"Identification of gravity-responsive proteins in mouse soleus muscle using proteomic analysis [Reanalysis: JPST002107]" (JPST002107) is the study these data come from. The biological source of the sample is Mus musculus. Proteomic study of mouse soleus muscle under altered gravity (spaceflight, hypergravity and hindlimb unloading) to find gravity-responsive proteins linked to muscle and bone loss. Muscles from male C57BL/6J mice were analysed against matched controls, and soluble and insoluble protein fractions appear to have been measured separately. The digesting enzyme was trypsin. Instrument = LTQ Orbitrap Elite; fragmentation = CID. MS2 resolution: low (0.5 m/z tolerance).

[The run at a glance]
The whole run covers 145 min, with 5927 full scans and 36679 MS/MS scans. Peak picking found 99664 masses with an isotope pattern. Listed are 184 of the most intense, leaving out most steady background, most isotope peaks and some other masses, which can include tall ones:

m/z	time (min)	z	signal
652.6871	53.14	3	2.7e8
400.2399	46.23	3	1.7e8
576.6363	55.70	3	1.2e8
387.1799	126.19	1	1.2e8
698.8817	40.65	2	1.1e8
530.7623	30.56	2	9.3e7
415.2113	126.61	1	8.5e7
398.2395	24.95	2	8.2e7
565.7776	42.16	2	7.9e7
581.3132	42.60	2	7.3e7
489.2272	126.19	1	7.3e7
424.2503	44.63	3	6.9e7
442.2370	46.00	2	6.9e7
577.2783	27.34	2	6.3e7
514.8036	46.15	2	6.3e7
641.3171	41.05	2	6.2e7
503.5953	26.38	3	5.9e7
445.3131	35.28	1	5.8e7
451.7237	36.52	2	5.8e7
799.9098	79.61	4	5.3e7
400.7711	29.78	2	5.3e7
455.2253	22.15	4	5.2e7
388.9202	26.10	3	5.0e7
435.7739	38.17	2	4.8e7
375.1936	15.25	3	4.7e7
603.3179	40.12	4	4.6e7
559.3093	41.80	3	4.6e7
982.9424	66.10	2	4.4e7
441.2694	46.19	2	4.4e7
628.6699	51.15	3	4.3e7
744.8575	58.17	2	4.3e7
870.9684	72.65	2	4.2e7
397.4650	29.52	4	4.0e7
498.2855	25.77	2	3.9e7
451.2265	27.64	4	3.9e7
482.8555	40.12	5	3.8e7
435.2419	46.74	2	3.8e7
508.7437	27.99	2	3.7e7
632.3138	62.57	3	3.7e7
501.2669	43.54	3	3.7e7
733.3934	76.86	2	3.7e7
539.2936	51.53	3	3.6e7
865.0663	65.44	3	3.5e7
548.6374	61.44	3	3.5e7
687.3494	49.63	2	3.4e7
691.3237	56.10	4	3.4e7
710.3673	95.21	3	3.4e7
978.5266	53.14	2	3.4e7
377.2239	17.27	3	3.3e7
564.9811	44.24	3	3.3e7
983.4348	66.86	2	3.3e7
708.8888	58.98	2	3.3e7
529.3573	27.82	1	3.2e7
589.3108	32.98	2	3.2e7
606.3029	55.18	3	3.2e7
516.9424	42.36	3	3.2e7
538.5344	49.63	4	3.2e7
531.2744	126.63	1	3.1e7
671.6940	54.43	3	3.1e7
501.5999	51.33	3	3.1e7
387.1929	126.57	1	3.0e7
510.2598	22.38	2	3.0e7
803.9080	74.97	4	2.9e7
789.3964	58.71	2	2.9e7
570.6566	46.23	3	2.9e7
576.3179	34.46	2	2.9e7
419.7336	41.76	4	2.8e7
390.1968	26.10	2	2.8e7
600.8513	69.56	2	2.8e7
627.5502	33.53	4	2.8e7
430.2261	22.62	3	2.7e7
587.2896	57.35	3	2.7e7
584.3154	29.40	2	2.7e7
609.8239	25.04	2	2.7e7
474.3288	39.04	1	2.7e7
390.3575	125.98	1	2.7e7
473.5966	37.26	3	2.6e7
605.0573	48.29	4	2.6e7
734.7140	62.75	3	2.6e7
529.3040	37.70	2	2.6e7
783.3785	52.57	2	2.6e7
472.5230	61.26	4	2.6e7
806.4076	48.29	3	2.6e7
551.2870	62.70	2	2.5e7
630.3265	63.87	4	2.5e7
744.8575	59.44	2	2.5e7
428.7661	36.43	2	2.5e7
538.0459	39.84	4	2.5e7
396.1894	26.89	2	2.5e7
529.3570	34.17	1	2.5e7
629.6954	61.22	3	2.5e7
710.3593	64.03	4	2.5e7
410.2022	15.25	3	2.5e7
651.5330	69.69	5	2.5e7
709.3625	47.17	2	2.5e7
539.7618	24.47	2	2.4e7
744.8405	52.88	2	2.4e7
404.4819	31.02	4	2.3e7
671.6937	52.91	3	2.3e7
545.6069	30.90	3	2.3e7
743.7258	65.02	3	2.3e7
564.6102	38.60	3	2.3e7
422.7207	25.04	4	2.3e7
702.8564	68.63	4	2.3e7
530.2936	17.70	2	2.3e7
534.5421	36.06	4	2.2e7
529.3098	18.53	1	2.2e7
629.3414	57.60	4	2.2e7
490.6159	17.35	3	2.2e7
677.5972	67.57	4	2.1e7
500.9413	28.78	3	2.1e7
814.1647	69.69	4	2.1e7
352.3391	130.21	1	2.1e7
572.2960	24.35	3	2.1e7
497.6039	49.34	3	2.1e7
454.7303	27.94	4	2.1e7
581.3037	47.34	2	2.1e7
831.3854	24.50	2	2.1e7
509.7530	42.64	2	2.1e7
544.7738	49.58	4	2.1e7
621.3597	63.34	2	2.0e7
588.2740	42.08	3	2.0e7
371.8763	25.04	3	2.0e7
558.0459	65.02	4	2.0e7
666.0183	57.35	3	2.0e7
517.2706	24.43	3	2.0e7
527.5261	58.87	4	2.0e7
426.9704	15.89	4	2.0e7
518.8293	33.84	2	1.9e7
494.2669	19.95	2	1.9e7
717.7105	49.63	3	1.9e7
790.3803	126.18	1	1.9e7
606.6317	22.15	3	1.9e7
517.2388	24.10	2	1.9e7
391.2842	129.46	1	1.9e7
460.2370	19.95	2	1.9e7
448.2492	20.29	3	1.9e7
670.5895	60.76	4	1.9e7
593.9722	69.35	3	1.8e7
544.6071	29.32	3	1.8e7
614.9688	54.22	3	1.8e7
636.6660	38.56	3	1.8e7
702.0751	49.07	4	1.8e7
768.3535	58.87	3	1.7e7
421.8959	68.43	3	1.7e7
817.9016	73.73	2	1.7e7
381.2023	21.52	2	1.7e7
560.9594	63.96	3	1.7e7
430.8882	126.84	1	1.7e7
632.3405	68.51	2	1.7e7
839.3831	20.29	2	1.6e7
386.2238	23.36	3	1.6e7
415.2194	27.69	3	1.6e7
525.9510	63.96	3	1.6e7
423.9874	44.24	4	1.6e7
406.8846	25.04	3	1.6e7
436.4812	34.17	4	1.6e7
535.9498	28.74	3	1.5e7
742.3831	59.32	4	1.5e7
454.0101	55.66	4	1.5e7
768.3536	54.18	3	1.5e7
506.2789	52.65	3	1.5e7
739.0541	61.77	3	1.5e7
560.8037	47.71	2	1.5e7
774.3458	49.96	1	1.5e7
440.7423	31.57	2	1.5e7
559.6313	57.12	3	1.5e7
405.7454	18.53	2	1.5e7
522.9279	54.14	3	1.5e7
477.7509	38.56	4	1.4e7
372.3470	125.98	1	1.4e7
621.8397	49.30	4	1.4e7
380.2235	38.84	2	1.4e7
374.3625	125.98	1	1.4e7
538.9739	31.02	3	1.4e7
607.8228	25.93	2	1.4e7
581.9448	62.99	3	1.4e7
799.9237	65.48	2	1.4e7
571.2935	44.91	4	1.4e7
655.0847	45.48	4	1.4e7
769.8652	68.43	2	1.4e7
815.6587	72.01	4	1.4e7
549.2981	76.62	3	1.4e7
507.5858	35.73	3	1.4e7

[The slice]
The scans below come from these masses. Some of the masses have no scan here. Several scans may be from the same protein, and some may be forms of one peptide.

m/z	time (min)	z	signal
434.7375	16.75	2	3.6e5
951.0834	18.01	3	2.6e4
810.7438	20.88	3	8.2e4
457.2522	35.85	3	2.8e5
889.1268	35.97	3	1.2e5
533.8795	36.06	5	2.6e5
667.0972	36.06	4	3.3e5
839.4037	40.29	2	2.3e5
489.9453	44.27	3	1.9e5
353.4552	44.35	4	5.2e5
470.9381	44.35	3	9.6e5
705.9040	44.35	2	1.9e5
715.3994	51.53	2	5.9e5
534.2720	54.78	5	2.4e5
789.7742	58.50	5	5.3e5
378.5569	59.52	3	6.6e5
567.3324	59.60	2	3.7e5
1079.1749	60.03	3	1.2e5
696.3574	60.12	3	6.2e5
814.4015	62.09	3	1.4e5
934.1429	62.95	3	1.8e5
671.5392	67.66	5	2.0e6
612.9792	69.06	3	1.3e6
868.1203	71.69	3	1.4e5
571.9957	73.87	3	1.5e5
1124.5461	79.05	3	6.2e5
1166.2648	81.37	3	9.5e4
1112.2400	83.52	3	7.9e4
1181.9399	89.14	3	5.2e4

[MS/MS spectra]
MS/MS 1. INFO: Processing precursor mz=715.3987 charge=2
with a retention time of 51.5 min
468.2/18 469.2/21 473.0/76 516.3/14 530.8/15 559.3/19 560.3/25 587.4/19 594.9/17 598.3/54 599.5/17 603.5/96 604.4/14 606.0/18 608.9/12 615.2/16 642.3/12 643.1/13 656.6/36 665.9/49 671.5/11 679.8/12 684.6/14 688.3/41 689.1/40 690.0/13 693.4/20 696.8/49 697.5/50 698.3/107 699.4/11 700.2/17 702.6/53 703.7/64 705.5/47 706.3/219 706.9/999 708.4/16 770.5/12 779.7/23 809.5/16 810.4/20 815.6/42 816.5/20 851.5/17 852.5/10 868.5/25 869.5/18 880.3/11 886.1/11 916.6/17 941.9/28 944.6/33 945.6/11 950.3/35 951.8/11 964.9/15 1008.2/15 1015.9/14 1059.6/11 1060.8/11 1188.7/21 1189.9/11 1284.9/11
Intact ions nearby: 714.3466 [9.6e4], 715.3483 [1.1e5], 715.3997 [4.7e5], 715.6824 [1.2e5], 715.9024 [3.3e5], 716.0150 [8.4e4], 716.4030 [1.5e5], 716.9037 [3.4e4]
Top candidate: QLEDELVSLQKK
How sure: confident
Protein: Tropomyosin alpha-1 chain (Tpm1, P58771)
Peak annotations: b4-NH3 (469.2) | y8++ (473.0) | b5-NH3 (598.3) | b5-NH3 isotope (599.5) | y5 (603.5) | y5 isotope (604.4) | y6 (702.6) | parent-H2O++ (706.3) | b7-NH3 (810.4) | y7 (815.6) | y7 isotope (816.5) | y8 (944.6) | y8 isotope (945.6) | y10 (1188.7)

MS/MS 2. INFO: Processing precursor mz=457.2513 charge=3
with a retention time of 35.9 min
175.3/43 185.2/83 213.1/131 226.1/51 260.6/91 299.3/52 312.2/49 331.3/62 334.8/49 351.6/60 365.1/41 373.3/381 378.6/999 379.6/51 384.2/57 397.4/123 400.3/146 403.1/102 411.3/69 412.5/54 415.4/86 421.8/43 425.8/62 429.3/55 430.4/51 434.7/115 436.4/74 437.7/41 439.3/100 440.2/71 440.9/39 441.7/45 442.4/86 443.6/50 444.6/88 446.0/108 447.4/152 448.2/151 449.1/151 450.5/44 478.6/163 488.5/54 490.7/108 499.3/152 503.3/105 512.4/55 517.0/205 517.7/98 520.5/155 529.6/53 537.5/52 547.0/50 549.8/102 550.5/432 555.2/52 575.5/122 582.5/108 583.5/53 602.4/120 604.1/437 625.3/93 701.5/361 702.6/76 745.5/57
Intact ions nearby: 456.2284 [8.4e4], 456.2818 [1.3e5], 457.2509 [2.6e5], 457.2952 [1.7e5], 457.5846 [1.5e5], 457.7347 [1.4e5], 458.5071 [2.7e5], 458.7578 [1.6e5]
Top candidate: YGGHPIPKFPTR
How sure: confident
Protein: Filamin-C (Flnc, Q8VHX6)
Peak annotations: y1 (175.3) | y4++ (260.6) | y3 or y6++ (373.3) | y11+++ (403.1) | b8++ (425.8) | y8++ (478.6) | b9++ (499.3) | y4-NH3 (503.3) | b5 (512.4) | y4 (520.5) | y9++ (547.0) | y10++ (575.5) | y11++ (604.1) | b6 (625.3) | y6 (745.5)

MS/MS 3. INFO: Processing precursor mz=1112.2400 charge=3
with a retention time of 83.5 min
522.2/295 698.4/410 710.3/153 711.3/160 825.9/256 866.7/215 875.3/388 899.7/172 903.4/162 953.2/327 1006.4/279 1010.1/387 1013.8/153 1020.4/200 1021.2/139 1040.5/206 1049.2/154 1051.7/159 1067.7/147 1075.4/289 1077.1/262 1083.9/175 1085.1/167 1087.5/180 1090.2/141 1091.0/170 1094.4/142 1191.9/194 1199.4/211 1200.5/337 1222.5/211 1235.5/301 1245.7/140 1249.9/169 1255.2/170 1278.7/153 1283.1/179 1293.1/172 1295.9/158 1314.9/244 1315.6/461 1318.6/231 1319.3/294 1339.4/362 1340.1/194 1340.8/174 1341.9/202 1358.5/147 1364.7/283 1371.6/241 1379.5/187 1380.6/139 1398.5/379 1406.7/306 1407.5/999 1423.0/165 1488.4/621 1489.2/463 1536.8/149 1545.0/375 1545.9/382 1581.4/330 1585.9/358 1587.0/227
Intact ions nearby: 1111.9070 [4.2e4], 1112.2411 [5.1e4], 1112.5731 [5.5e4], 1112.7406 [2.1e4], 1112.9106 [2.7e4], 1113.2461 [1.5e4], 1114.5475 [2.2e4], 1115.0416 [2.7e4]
Top candidate: AALSAGKVPPETIDSVIVGNVM[+15.9949]QSSSDAAYLAR as its M+1 isotope
How sure: probable
Protein: 3-ketoacyl-CoA thiolase, mitochondrial (Acaa2, Q8BWT1)
Peak annotations: y4 (522.2) | b8 (698.4) | b17++ (825.9) | b18++ (875.3) | y17++ (899.7) | b19++ (903.4) | y9 (953.2) | b21++ (1010.1) | y10 (1040.5) | b22++ (1083.9) | b13 (1235.5) | y12 (1315.6) | y25++ (1318.6) | b28++ (1371.6) | b29++ (1406.7) | b30++ (1488.4) | b16 (1536.8) | b31++ (1545.0) | y15 (1585.9) | y15 isotope (1587.0)

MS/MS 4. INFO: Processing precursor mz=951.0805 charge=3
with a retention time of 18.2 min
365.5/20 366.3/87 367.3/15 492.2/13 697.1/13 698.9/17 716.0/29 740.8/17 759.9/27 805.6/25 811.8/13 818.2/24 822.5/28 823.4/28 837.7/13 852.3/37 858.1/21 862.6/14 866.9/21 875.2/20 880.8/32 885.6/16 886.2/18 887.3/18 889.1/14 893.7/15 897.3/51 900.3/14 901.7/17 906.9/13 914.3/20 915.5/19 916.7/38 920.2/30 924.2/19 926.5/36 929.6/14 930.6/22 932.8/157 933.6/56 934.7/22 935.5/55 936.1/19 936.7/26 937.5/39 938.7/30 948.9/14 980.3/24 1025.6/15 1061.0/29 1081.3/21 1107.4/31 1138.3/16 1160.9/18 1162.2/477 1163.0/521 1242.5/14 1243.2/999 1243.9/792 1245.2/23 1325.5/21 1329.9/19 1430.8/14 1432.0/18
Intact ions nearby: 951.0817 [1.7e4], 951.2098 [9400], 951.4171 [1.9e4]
Top candidate: no reliable match

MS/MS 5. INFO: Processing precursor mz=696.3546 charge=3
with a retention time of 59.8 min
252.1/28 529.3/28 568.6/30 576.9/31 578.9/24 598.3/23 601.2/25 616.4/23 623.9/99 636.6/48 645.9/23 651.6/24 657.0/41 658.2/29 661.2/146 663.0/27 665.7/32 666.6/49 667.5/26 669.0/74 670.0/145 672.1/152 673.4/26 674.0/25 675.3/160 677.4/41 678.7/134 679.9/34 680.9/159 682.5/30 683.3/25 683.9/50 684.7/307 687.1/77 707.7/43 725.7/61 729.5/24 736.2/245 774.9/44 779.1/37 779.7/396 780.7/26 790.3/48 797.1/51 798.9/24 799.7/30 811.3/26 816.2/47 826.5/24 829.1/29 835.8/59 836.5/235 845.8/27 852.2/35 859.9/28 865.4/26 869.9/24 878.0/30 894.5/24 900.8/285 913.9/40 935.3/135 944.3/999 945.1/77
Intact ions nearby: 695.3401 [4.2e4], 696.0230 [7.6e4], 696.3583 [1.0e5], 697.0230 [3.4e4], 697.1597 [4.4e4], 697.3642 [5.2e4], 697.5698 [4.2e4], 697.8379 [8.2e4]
Top candidate: AQSELSGAADEAARAEIQ[+0.9840]IR
How sure: unlikely
Other contenders: AQSELSGAADEAARAEIQIR as its M+1 isotope (unlikely); AQ[+0.9840]SELSGAADEAARAEIQIR (unlikely)
Protein: ATP synthase F(1) complex subunit delta, mitochondrial (Atp5f1d, Q9D3D9), if the peptide is right
Peak annotations (top candidate): b5 (529.3) | b6 (616.4) | y12++ (672.1) | b7 (673.4) | y14++ (736.2) | b16++ or y15++ (779.7) | b18++ or y17++ (900.8) | y18++ (944.3)

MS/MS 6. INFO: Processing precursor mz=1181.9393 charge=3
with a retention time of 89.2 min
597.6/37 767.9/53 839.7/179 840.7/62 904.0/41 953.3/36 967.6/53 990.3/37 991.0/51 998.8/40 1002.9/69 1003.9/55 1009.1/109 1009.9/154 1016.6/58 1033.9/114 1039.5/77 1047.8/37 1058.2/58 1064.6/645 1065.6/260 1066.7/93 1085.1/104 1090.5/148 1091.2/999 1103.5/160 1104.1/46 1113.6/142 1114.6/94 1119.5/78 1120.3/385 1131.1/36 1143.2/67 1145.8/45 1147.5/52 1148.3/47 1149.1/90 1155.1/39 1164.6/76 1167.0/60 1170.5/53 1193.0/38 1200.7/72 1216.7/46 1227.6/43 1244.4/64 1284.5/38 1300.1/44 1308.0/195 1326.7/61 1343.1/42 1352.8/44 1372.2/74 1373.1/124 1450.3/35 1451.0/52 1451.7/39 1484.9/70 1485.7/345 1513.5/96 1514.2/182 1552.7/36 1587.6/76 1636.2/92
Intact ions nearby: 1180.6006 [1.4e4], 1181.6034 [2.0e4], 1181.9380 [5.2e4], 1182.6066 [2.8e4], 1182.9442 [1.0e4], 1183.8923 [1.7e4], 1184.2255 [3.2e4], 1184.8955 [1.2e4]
Top candidate: VSSPFGPQEQSAYVFIRDAAAEKPGAPGSPLNVR as its M+1 isotope
How sure: unlikely
Protein: Myomesin-3 (Myom3, A2ABU4), if the peptide is right
Peak annotations: y8 (839.7) | y8 isotope (840.7) | y10 (967.6) | y20++ (1033.9) | b10-H2O (1039.5) | y11 (1064.6) | y11 isotope (1065.6) | y33+++ (1149.1) | y22++ (1164.6) | y25++ (1308.0) | b26++ (1352.8) | y26++ (1372.2) | y28++ (1484.9) | y29++ (1513.5)

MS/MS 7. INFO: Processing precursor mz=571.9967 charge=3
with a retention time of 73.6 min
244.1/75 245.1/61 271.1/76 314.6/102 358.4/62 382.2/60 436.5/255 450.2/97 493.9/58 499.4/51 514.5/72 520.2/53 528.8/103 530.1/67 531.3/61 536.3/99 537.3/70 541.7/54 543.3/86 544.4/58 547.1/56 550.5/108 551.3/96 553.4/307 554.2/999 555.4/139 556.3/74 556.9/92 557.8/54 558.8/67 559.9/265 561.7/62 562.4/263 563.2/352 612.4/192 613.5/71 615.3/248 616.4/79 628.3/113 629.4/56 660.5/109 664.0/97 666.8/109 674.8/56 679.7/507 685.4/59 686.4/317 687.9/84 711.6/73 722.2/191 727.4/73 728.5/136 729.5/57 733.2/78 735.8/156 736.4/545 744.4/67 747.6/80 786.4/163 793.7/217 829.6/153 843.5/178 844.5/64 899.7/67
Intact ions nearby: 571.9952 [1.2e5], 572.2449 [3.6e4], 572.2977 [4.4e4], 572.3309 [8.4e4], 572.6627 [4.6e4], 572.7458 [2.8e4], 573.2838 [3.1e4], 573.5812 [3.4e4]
Top candidate: QLEDELVSLQK[+43.0058]KLK
How sure: possible
Other contenders: QLEDELVSLQKK[+43.0058]LK (unlikely)
The peaks do not settle the modification site.
Protein: Tropomyosin alpha-1 chain (Tpm1, P58771), if the peptide is right
Peak annotations (top candidate): y8++ (493.9) | b9++ (514.5) | y9++ (550.5) | b5 (615.3) | b5 isotope (616.4) | b6 (728.5) | b6 isotope (729.5) | y13++ (793.7)

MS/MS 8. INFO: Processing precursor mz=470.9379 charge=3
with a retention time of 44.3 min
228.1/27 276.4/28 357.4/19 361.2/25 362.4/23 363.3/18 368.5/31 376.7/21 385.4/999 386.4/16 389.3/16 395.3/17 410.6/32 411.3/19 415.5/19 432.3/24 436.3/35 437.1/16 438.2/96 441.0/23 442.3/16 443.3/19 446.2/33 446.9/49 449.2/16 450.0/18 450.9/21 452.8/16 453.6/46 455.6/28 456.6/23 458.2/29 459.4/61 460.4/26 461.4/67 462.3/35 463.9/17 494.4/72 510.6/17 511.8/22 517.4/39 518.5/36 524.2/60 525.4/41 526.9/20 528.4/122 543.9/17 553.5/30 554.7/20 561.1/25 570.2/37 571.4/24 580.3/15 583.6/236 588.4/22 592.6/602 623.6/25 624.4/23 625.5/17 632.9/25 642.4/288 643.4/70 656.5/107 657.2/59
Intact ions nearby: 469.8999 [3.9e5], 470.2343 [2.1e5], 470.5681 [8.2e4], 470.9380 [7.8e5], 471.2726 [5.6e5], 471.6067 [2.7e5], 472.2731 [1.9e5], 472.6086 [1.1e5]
Top candidate: VKEVADFKVFTK
How sure: confident
Protein: Filamin-C (Flnc, Q8VHX6)
Peak annotations: b2 (228.1) | y6++ (385.4) | y11+++ or b4-H2O (438.2) | y4 (494.4) | y10-H2O++ (583.6) | y10++ (592.6) | b6 (642.4) | b6 isotope (643.4) | y11++ (656.5)

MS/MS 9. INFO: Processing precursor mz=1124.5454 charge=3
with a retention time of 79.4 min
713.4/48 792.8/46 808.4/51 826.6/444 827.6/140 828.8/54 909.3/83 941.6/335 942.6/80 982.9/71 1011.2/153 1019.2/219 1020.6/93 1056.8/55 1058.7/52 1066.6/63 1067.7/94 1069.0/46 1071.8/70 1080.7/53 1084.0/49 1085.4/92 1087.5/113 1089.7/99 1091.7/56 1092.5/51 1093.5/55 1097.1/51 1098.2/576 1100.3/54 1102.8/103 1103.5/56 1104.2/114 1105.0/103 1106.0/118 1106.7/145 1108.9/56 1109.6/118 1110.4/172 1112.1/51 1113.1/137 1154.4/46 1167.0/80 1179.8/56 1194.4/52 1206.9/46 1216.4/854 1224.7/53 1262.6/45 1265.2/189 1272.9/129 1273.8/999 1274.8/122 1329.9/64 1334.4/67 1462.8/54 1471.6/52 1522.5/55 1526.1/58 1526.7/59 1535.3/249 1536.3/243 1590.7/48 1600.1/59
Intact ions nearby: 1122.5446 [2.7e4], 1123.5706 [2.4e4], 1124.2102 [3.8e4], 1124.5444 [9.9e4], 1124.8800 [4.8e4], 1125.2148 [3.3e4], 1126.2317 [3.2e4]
Top candidate: IGIFSEN[+0.9840]EEVTDRAYTGREFDDLPLAEQR
How sure: unlikely
Other contenders: IGIFSENEEVTDRAYTGREFDDLPLAEQR as its M+1 isotope (unlikely)
Protein: Sarcoplasmic/endoplasmic reticulum calcium ATPase 1 (Atp2a1, Q8R429), if the peptide is right
Peak annotations (top candidate): y6 (713.4) | y7 (826.6) | y7 isotope (827.6) | y23+++ (909.3) | y8 (941.6) | y17++ (1019.2) | b9 or b18++ (1020.6) | y9 (1056.8) | y18-H2O++ (1067.7) | b19++ (1085.4) | b21++ (1216.4) | b22++ (1273.8) | b27++ (1535.3)

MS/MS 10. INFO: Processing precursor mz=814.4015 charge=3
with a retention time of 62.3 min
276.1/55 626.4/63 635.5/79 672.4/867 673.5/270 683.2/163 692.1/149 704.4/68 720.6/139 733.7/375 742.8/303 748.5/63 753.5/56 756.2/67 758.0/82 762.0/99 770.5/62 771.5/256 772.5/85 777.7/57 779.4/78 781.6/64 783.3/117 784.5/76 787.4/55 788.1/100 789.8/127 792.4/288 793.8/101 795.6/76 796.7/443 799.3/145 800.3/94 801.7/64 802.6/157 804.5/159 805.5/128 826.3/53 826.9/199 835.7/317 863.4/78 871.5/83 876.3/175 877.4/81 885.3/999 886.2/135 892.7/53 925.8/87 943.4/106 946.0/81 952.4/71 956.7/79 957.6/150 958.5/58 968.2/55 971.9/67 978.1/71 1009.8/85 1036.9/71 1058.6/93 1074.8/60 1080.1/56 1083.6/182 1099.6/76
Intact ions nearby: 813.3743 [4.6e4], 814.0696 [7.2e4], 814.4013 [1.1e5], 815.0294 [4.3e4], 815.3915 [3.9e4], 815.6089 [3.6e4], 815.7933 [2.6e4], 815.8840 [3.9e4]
Top candidate: C[+57.0215]LNVHRDC[+57.0215]LTLTWVPPSDTR as its M+1 isotope
How sure: likely
Other contenders: C[+57.0215]LN[+0.9840]VHRDC[+57.0215]LTLTWVPPSDTR (unlikely)
The 1 Da shift has two readings: isotope or deamidation.
Protein: Myomesin-3 (Myom3, A2ABU4)
Peak annotations (top candidate): y2 (276.1) | b10++ (635.5) | y6 (672.4) | y6 isotope (673.5) | b11++ (692.1) | b12-H2O++ (733.7) | b12++ (742.8) | y7-H2O (753.5) | y7 (771.5) | y7 isotope (772.5) | b13++ (835.7) | b14++ (885.3) | y8 (957.6) | y8 isotope (958.5) | y9 (1058.6)

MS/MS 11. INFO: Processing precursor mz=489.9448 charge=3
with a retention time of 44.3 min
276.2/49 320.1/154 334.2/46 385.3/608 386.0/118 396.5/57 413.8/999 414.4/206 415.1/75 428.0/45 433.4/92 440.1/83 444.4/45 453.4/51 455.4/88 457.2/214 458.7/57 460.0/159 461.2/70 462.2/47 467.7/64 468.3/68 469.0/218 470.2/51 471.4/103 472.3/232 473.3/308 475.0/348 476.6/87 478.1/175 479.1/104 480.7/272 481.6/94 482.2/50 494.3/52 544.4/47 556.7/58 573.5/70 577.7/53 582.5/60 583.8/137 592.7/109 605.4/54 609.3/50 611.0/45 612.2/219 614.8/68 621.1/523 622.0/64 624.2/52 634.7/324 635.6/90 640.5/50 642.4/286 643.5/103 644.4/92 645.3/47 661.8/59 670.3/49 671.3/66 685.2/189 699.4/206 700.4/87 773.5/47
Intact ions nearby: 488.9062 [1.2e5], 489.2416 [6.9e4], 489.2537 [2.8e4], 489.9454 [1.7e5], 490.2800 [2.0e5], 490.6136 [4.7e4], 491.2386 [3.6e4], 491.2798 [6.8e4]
Top candidate: VKE[+57.0215]VADFKVFTK
How sure: unlikely
Other contenders: VK[+57.0215]EVADFKVFTK (unlikely); [+57.0215]-VKEVADFKVFTK (unlikely)
The peaks do not settle the modification site.
Protein: Filamin-C (Flnc, Q8VHX6), if the peptide is right
Peak annotations (top candidate): y6++ (385.3) | b3 or y10+++ (414.4) | y11+++ (457.2) | y4 (494.3) | b10++ (611.0) | y10++ (621.1) | y11++ (685.2) | b6 (699.4) | b6 isotope (700.4)

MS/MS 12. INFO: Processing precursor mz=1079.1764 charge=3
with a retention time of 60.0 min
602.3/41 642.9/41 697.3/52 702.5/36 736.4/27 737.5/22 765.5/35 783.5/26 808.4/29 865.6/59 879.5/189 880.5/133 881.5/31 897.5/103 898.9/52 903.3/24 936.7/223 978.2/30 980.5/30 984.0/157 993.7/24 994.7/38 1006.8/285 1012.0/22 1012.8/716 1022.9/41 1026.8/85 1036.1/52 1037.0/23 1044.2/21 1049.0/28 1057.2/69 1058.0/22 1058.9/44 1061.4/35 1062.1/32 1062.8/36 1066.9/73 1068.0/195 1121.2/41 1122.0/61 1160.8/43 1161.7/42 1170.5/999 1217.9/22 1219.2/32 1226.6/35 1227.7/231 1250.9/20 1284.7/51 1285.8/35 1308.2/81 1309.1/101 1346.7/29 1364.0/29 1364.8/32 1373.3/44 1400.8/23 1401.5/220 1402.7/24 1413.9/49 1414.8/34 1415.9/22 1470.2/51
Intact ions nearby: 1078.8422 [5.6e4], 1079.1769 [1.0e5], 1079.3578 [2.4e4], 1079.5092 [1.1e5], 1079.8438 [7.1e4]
Top candidate: EAPHGQYNPPTGDGSLSIEGFSKENQGVYR as its M+1 isotope
How sure: probable
Protein: Myomesin-3 (Myom3, A2ABU4)
Peak annotations: y6 (736.4) | b7 (783.5) | y7 (865.6) | b8-H2O (879.5) | b8 (897.5) | b9 (994.7) | y21++ (1121.2) | y10 (1227.7) | y11 (1284.7) | y11 isotope (1285.8) | y24++ (1308.2) | b13-H2O (1346.7) | b13 (1364.8) | y26++ (1400.8) | y12 (1413.9) | y12 isotope (1414.8)

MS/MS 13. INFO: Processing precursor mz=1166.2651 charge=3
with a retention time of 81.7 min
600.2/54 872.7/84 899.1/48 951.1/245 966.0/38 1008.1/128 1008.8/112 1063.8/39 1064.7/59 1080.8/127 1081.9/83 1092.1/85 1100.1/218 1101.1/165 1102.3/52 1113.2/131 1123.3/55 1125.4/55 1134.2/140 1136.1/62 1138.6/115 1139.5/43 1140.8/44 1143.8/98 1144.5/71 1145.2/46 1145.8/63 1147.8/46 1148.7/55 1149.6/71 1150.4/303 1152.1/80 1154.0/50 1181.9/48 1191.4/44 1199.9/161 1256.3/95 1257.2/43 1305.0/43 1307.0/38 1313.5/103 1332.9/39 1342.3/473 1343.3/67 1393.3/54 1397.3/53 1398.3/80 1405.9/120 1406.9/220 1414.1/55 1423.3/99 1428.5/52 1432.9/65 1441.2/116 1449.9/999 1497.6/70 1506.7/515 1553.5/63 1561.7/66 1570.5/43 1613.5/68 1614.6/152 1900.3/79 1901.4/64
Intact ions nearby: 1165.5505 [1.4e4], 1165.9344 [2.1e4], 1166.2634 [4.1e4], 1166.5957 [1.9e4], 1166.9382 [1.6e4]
Top candidate: AAQSQLSQGDLVVAIDGVN[+0.9840]TDTMTHLEAQNKIK
How sure: possible
Other contenders: AAQSQLSQGDLVVAIDGVNTDTMTHLEAQN[+0.9840]KIK (unlikely)
The peaks do not settle the modification site.
Protein: LIM domain-binding protein 3 (Ldb3, Q9JKS4), if the peptide is right
Peak annotations (top candidate): y17++ (951.1) | y9 (1080.8) | y9 isotope (1081.9) | y31-H2O+++ or y31-NH3+++ (1113.2) | b23-H2O++ (1149.6) | y21++ (1150.4) | y22++ or b24-H2O++ (1199.9) | y23++ (1256.3) | y24++ (1313.5) | y25++ (1342.3) | y26-H2O++ (1397.3) | y27-NH3++ or y27-H2O++ (1441.2) | y27++ (1449.9) | y28++ (1506.7) | y29++ (1570.5)

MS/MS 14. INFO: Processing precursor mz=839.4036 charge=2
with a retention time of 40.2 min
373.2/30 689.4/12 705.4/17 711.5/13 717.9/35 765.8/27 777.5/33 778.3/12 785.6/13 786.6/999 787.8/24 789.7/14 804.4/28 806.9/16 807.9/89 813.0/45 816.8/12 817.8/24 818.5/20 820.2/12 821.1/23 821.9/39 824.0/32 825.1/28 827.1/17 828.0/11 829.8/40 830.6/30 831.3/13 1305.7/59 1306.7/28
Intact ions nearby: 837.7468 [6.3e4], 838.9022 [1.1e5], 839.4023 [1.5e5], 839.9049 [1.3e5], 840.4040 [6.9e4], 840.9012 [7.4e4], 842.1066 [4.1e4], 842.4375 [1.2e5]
Top candidate: SPFRVGVTEGC[+57.0215]DPTR
How sure: possible
Protein: Filamin-C (Flnc, Q8VHX6), if the peptide is right
Peak annotations: y3 (373.2) | y6 (705.4) | b12 (1305.7) | b12 isotope (1306.7)

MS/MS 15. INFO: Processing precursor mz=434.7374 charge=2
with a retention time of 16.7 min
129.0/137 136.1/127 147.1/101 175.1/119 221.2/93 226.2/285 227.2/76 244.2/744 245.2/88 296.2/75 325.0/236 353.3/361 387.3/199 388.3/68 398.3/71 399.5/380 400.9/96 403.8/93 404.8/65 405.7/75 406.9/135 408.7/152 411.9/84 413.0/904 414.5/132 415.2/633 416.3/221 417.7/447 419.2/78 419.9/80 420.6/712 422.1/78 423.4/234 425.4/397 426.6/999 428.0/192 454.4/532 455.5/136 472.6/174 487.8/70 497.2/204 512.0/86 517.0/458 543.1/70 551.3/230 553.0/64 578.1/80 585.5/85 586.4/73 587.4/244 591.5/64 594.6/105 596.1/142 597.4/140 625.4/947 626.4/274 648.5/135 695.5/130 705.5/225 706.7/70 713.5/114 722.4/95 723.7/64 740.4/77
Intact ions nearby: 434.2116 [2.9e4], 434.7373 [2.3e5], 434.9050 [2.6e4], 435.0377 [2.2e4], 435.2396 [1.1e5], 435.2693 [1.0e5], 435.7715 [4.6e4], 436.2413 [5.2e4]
Against scan 2, the neutral mass is about 501.27 Da lighter. Recurring here: scan 2's b6. Shifted by that mass, divided by the ion's charge: scan 2's y6 to 244.2 (y2 here), y9++ to 296.2 (y5++ here), y11++ to 353.3 (y7++ here).
Top candidate: YGGHPIPK
How sure: confident
Protein: Filamin-C (Flnc, Q8VHX6)
Peak annotations: y1 (147.1) | b2 (221.2) | y2 (244.2) | y5++ (296.2) | y7++ (353.3) | a4 (387.3) | b4 (415.2) | b4 isotope (416.3) | parent-H2O++ (425.4) | y4 (454.4) | y4 isotope (455.5) | y5 (591.5) | b6 (625.4) | b6 isotope (626.4) | y6 (648.5) | y7 (705.5) | y7 isotope (706.7) | b7 (722.4)

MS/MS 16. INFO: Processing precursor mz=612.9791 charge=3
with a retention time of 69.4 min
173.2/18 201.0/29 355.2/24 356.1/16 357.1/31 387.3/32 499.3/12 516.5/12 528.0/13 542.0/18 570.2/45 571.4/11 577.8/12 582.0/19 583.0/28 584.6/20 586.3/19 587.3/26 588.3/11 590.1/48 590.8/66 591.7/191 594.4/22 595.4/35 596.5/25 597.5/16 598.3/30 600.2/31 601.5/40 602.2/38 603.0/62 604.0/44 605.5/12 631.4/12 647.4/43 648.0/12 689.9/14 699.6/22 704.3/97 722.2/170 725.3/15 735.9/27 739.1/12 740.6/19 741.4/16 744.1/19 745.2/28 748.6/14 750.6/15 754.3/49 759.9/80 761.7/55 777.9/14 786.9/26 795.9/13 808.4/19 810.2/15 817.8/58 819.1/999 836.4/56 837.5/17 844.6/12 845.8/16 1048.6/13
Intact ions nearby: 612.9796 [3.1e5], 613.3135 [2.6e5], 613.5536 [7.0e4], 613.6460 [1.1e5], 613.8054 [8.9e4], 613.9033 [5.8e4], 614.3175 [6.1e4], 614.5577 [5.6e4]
Top candidate: SIDDLEDE[+57.0215]LYAQKLK
How sure: possible
Other contenders: SIDDLED[+57.0215]ELYAQKLK (unlikely); SIDDLE[+57.0215]DELYAQKLK (unlikely)
The peaks do not settle the modification site.
Protein: Tropomyosin alpha-1 chain (Tpm1, P58771), if the peptide is right
Peak annotations (top candidate): b2 (201.0) | y9++ (583.0) | y5 (587.3) | y5 isotope (588.3) | y10++ (647.4) | y11++ (704.3) | y12++ (761.7) | y13++ (819.1)

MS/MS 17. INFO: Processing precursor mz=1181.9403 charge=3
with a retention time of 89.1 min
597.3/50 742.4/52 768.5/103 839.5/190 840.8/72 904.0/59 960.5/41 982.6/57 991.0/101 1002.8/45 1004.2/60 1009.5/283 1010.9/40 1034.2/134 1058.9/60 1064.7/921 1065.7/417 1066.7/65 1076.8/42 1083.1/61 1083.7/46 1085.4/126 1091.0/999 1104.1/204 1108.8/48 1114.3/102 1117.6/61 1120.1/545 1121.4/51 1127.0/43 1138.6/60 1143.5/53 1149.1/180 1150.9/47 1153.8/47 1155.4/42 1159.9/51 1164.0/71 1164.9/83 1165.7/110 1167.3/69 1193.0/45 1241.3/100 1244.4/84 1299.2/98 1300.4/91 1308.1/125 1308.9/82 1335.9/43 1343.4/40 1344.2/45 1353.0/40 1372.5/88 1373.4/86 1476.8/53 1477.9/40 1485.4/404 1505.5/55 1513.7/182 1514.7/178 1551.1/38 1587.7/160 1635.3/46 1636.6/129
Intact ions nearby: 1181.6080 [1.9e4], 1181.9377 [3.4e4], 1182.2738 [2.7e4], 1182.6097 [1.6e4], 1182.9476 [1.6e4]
Top candidate: VSSPFGPQEQSAYVFIRDAAAEKPGAPGSPLN[+0.9840]VR
How sure: unlikely
Other contenders: VSSPFGPQEQSAYVFIR[+0.9840]DAAAEKPGAPGSPLNVR (unlikely)
The peaks do not settle the modification site.
Protein: Myomesin-3 (Myom3, A2ABU4), if the peptide is right
Peak annotations (top candidate): y16++ (768.5) | y18++ (904.0) | y19++ (960.5) | y20++ (1034.2) | y21++ (1083.7) | y31+++ or b32+++ (1091.0) | y32+++ (1120.1) | y33+++ (1149.1) | y22++ (1164.9) | y24++ (1244.4) | y25-H2O++ (1299.2) | y25++ or b25-H2O++ (1308.1) | y26++ (1372.5) | y28++ (1485.4) | y29++ (1513.7) | y30++ (1587.7)

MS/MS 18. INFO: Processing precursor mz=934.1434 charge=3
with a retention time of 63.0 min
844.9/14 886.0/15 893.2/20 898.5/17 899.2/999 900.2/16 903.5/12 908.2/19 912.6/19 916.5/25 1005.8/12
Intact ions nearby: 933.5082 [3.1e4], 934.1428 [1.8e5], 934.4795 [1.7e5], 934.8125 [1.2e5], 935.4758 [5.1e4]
Top candidate: unknown

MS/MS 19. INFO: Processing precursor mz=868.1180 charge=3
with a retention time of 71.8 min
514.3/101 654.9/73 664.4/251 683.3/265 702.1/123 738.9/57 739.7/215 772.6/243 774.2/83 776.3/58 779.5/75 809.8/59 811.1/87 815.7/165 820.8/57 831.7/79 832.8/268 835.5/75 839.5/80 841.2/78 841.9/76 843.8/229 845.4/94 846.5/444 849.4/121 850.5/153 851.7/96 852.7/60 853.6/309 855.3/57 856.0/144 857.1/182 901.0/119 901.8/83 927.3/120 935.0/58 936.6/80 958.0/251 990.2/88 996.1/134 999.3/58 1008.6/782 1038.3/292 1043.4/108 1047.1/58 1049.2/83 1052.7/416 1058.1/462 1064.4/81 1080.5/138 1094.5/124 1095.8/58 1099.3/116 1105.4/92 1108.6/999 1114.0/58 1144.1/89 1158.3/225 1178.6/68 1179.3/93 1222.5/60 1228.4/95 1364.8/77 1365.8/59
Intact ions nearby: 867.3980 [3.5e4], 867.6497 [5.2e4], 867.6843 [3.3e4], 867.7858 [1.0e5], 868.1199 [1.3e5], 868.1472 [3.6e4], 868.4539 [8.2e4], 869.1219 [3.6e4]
Top candidate: no confident match

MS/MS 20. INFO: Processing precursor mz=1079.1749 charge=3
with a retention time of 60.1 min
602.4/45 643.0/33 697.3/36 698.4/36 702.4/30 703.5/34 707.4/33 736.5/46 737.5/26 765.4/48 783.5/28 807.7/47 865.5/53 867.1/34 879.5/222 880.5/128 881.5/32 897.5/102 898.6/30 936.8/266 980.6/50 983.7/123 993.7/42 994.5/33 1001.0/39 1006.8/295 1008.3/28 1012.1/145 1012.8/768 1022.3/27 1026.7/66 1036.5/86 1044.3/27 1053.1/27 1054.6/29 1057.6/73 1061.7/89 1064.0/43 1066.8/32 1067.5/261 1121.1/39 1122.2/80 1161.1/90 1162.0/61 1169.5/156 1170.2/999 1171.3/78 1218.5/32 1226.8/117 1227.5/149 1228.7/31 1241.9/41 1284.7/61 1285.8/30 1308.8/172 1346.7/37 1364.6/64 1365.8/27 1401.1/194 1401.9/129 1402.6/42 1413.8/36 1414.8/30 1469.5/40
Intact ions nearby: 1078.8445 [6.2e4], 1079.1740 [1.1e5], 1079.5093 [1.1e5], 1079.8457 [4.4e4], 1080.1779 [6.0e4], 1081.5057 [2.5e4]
Top candidate: EAPHGQYNPPTGDGSLSIEGFSKENQGVYR as its M+1 isotope
How sure: possible
Protein: Myomesin-3 (Myom3, A2ABU4), if the peptide is right
Peak annotations: b6-H2O (602.4) | y6 (736.5) | y6 isotope (737.5) | b7-H2O (765.4) | b7 (783.5) | y7 (865.5) | b8-H2O (879.5) | b8-H2O isotope (880.5) | b8 (897.5) | b8 isotope (898.6) | y21++ (1121.1) | y22++ (1169.5) | y23++ (1226.8) | y10 (1227.5) | y11 (1284.7) | y11 isotope (1285.8) | b13-H2O (1346.7) | b13 (1364.6) | b13 isotope (1365.8) | y26++ (1401.1) | y12 (1413.8) | y12 isotope (1414.8)

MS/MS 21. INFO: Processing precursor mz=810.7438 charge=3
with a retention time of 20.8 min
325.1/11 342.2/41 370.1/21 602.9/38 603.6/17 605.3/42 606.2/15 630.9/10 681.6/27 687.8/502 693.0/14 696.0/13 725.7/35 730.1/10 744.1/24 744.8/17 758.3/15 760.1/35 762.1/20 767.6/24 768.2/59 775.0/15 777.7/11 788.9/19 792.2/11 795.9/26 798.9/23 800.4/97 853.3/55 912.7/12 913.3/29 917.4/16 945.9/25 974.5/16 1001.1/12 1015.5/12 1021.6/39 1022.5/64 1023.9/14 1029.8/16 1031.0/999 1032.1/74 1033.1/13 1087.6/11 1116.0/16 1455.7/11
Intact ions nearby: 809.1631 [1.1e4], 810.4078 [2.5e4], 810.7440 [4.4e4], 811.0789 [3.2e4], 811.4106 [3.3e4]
Top candidate: NGQALLALDK[+43.0058]QWHLGC[+57.0215]FKC[+57.0215]K
How sure: unlikely
Other contenders: DNRHVYEGKDGAIEDIITDLR as its M+1 isotope (unlikely)
Different peptides fit this precursor.
Protein: Actin-binding LIM protein 1 (Ablim1, Q8K4G5), if the peptide is right
Peak annotations (top candidate): y16+++ (687.8) | b13++ (760.1) | y11++ (768.2) | y16-H2O++ (1021.6) | y16++ (1031.0)

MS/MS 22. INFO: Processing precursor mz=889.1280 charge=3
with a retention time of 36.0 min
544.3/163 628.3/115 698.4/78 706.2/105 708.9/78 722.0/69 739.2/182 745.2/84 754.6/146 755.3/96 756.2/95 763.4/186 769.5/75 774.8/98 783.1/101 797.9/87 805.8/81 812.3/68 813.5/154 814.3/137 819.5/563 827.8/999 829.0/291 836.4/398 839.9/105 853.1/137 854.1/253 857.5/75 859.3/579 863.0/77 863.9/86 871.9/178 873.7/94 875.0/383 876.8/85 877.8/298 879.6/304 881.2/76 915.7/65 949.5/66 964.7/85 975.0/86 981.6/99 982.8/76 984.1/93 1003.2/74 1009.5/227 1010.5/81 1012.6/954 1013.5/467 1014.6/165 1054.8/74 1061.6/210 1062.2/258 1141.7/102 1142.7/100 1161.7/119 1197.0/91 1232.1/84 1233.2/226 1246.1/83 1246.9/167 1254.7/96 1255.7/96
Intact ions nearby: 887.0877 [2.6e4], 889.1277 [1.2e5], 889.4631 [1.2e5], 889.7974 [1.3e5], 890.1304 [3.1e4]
Top candidate: MTSPSRRPIPC[+57.0215]KLEPGGGAEAQAVR
How sure: probable
Protein: Filamin-C (Flnc, Q8VHX6)
Peak annotations: y5 (544.3) | y13++ (628.3) | b14++ (827.8) | y17++ (876.8) | y10 (915.7) | b9-NH3 (1009.5) | b9-NH3 isotope (1010.5) | y11 (1012.6) | y11 isotope (1013.5) | b20++ (1061.6) | y12 (1141.7) | b24++ (1246.1) | y13 (1254.7)

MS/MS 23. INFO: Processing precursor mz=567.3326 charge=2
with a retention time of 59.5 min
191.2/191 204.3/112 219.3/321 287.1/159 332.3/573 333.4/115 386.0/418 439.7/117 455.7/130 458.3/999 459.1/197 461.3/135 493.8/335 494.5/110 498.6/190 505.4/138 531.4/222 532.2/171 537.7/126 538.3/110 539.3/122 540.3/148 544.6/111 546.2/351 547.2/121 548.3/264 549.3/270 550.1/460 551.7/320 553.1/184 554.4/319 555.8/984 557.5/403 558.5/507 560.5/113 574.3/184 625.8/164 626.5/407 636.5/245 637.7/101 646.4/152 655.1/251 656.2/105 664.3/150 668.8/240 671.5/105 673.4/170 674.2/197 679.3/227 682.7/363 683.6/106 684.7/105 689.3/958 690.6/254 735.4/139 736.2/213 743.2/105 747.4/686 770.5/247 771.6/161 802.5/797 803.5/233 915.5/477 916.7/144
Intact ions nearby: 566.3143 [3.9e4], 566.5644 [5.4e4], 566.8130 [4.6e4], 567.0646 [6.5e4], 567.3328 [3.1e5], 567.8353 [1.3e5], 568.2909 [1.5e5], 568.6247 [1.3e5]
Top candidate: FALLDLEKGK
How sure: confident
Protein: Myomesin-3 (Myom3, A2ABU4)
Peak annotations: a2 (191.2) | y2 (204.3) | b2 (219.3) | y3 or b3 (332.3) | y8++ (458.3) | y4 (461.3) | y9++ (493.8) | parent-H2O++ (558.5) | b5 (560.5) | y5 (574.3) | b6 (673.4) | y6 (689.3) | y7 (802.5) | y7 isotope (803.5) | y8 (915.5) | y8 isotope (916.7)

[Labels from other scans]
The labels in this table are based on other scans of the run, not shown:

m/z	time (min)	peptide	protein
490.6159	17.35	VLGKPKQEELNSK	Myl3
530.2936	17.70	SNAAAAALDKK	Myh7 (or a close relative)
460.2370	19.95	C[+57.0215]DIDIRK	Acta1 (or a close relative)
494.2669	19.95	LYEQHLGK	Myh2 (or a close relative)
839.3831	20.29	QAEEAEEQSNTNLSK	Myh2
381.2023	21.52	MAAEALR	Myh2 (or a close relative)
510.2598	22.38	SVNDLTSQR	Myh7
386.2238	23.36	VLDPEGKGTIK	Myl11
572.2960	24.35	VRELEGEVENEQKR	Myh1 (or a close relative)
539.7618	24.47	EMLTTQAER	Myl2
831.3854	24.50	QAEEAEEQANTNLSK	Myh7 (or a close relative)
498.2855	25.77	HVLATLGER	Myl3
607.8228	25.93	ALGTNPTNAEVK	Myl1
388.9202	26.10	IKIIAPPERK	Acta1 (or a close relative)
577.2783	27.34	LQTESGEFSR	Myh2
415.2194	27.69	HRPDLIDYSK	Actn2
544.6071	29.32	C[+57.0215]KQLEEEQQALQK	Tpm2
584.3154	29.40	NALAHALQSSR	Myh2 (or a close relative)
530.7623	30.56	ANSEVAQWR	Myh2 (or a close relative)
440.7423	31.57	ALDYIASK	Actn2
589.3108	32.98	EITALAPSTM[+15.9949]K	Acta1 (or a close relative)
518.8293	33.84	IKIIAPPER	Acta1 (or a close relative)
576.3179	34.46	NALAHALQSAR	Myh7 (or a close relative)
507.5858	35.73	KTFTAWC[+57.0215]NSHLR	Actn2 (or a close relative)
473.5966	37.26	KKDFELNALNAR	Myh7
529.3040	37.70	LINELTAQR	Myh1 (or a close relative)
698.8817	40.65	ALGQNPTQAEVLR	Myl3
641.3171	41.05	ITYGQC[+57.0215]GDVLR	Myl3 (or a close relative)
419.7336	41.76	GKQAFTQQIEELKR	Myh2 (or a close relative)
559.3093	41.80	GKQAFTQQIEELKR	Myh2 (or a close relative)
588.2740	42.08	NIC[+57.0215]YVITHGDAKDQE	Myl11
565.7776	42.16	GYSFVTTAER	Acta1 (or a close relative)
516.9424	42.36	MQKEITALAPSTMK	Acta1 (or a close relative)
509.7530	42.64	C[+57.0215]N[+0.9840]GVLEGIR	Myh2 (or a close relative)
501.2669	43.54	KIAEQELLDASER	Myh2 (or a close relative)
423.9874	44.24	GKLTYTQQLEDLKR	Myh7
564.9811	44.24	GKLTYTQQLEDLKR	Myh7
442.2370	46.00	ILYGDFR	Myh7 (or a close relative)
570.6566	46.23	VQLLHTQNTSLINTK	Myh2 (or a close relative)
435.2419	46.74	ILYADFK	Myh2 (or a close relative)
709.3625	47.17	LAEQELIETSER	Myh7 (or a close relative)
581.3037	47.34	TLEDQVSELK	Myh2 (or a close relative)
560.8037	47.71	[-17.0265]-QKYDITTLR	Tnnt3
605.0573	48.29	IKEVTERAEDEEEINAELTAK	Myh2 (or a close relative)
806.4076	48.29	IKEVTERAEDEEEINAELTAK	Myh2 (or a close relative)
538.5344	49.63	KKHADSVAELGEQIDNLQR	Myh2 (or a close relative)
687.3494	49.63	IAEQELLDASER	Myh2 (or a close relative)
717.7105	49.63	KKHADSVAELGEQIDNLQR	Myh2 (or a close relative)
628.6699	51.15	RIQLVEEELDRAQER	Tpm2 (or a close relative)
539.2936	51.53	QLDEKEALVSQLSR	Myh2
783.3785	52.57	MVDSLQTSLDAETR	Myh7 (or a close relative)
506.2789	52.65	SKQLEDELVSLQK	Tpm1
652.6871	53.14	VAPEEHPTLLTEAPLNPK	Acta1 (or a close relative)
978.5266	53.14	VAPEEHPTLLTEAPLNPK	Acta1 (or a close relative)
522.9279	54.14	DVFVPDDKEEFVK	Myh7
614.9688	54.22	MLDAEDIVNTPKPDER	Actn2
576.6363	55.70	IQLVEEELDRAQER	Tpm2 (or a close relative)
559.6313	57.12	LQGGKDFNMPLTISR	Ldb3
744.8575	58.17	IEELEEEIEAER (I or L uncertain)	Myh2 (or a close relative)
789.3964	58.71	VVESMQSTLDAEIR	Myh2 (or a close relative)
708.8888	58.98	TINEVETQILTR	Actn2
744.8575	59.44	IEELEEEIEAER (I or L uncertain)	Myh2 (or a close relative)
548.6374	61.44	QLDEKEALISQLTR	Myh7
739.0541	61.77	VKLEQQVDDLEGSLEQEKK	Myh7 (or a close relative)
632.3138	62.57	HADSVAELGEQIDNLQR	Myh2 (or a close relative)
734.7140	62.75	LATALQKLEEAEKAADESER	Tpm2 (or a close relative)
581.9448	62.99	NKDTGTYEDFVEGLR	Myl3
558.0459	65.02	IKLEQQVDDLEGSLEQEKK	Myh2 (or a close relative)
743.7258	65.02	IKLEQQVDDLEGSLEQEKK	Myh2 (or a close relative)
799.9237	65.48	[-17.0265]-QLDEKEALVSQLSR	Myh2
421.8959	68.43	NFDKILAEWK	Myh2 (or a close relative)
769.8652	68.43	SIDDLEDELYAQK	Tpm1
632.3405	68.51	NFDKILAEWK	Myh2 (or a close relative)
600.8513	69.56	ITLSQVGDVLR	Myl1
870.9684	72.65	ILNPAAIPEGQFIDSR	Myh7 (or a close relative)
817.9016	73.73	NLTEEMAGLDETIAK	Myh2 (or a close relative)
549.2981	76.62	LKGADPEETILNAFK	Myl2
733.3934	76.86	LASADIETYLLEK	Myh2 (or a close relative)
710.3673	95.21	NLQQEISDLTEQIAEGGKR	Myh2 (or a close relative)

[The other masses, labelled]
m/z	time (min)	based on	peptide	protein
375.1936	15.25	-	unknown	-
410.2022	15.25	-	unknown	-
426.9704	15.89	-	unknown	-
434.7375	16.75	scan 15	YGGHPIPK	Flnc
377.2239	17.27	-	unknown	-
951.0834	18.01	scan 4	unknown	-
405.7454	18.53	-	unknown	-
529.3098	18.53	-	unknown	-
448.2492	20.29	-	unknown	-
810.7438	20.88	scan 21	NGQALLALDK[+43.0058]QWHLGC[+57.0215]FKC[+57.0215]K (only a guess)	Ablim1, if the peptide is right
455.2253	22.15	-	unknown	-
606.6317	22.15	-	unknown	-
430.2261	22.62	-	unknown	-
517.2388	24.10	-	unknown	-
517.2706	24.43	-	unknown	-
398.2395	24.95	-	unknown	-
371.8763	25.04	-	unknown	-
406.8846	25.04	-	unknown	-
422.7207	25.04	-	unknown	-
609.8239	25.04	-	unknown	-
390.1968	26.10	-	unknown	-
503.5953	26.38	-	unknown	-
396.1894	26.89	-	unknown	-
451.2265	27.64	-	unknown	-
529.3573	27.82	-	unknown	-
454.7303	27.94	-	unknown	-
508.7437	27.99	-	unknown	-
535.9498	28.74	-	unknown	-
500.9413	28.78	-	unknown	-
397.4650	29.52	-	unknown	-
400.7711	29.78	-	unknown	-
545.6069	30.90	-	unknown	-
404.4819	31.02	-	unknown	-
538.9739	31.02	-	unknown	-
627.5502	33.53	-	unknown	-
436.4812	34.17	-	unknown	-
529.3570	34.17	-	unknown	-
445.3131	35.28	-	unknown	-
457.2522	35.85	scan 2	YGGHPIPKFPTR	Flnc
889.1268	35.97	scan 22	MTSPSRRPIPC[+57.0215]KLEPGGGAEAQAVR	Flnc
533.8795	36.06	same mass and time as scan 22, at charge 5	MTSPSRRPIPC[+57.0215]KLEPGGGAEAQAVR	Flnc
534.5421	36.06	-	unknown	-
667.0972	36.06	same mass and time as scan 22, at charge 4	MTSPSRRPIPC[+57.0215]KLEPGGGAEAQAVR	Flnc
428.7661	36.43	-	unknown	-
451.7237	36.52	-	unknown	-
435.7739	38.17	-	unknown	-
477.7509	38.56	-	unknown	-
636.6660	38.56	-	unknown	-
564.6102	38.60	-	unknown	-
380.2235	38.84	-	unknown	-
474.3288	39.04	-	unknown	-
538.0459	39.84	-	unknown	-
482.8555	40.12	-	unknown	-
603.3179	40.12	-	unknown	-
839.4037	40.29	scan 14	SPFRVGVTEGC[+57.0215]DPTR (uncertain)	Flnc, if the peptide is right
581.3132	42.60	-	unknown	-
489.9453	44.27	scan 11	VKE[+57.0215]VADFKVFTK (only a guess)	Flnc, if the peptide is right
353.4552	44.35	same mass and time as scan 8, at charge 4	VKEVADFKVFTK	Flnc
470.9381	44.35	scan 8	VKEVADFKVFTK	Flnc
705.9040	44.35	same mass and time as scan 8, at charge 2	VKEVADFKVFTK	Flnc
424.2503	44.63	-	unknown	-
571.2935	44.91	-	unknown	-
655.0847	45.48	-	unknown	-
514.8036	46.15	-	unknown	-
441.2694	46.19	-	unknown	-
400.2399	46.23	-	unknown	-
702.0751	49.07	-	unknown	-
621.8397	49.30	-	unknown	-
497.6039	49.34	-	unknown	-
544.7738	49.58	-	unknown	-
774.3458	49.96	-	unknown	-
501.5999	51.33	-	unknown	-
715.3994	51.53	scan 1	QLEDELVSLQKK	Tpm1
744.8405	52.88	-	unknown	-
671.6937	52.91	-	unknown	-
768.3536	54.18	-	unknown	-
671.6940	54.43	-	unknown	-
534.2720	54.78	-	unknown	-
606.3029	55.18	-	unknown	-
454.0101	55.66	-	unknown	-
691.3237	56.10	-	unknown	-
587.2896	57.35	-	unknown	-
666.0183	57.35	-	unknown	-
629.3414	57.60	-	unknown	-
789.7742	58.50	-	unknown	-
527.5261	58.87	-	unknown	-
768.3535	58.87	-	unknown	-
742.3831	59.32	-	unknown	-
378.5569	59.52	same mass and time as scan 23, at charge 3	FALLDLEKGK	Myom3
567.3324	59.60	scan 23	FALLDLEKGK	Myom3
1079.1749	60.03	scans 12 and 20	EAPHGQYNPPTGDGSLSIEGFSKENQGVYR as its M+1 isotope	Myom3
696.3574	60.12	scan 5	AQSELSGAADEAARAEIQ[+0.9840]IR (only a guess)	Atp5f1d, if the peptide is right
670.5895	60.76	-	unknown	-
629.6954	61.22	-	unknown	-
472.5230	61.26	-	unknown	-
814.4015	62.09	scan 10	C[+57.0215]LNVHRDC[+57.0215]LTLTWVPPSDTR as its M+1 isotope (uncertain)	Myom3
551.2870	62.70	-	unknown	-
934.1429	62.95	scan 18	unknown	-
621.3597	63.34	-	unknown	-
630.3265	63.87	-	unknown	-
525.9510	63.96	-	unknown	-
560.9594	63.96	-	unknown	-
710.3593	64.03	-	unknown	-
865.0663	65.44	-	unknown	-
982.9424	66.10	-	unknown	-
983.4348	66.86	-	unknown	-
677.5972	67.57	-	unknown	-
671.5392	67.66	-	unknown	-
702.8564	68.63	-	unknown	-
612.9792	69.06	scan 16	SIDDLEDE[+57.0215]LYAQKLK (only a guess)	Tpm1, if the peptide is right
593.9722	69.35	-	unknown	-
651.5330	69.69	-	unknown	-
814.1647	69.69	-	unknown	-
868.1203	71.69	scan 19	unknown	-
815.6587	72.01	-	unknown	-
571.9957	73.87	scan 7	QLEDELVSLQK[+43.0058]KLK (only a guess)	Tpm1, if the peptide is right
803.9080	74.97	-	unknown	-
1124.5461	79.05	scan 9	IGIFSEN[+0.9840]EEVTDRAYTGREFDDLPLAEQR (only a guess)	Atp2a1, if the peptide is right
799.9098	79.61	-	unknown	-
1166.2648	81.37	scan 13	AAQSQLSQGDLVVAIDGVN[+0.9840]TDTMTHLEAQNKIK (uncertain)	Ldb3, if the peptide is right
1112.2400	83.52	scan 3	AALSAGKVPPETIDSVIVGNVM[+15.9949]QSSSDAAYLAR as its M+1 isotope	Acaa2
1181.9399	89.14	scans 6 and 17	VSSPFGPQEQSAYVFIRDAAAEKPGAPGSPLNVR as its M+1 isotope (only a guess)	Myom3, if the peptide is right
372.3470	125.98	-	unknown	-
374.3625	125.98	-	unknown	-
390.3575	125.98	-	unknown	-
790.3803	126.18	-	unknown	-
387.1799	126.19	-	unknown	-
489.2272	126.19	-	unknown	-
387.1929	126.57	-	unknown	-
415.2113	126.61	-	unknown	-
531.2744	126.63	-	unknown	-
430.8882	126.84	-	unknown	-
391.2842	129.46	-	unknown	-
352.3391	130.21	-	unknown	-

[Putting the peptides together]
- Scans 2, 8, 15 and 22: 4 peptides of Filamin-C (Flnc, Q8VHX6). These scans cover residues 492-503, 1004-1028 and 1231-1242 of its 2726 residues. Scans 11 and 14 may belong here too.
- Scans 10, 12 and 23: 3 peptides of Myomesin-3 (Myom3, A2ABU4). These scans cover residues 382-401, 561-570 and 1161-1190 of its 1439 residues. Scans 6, 17 and 20 may belong here too.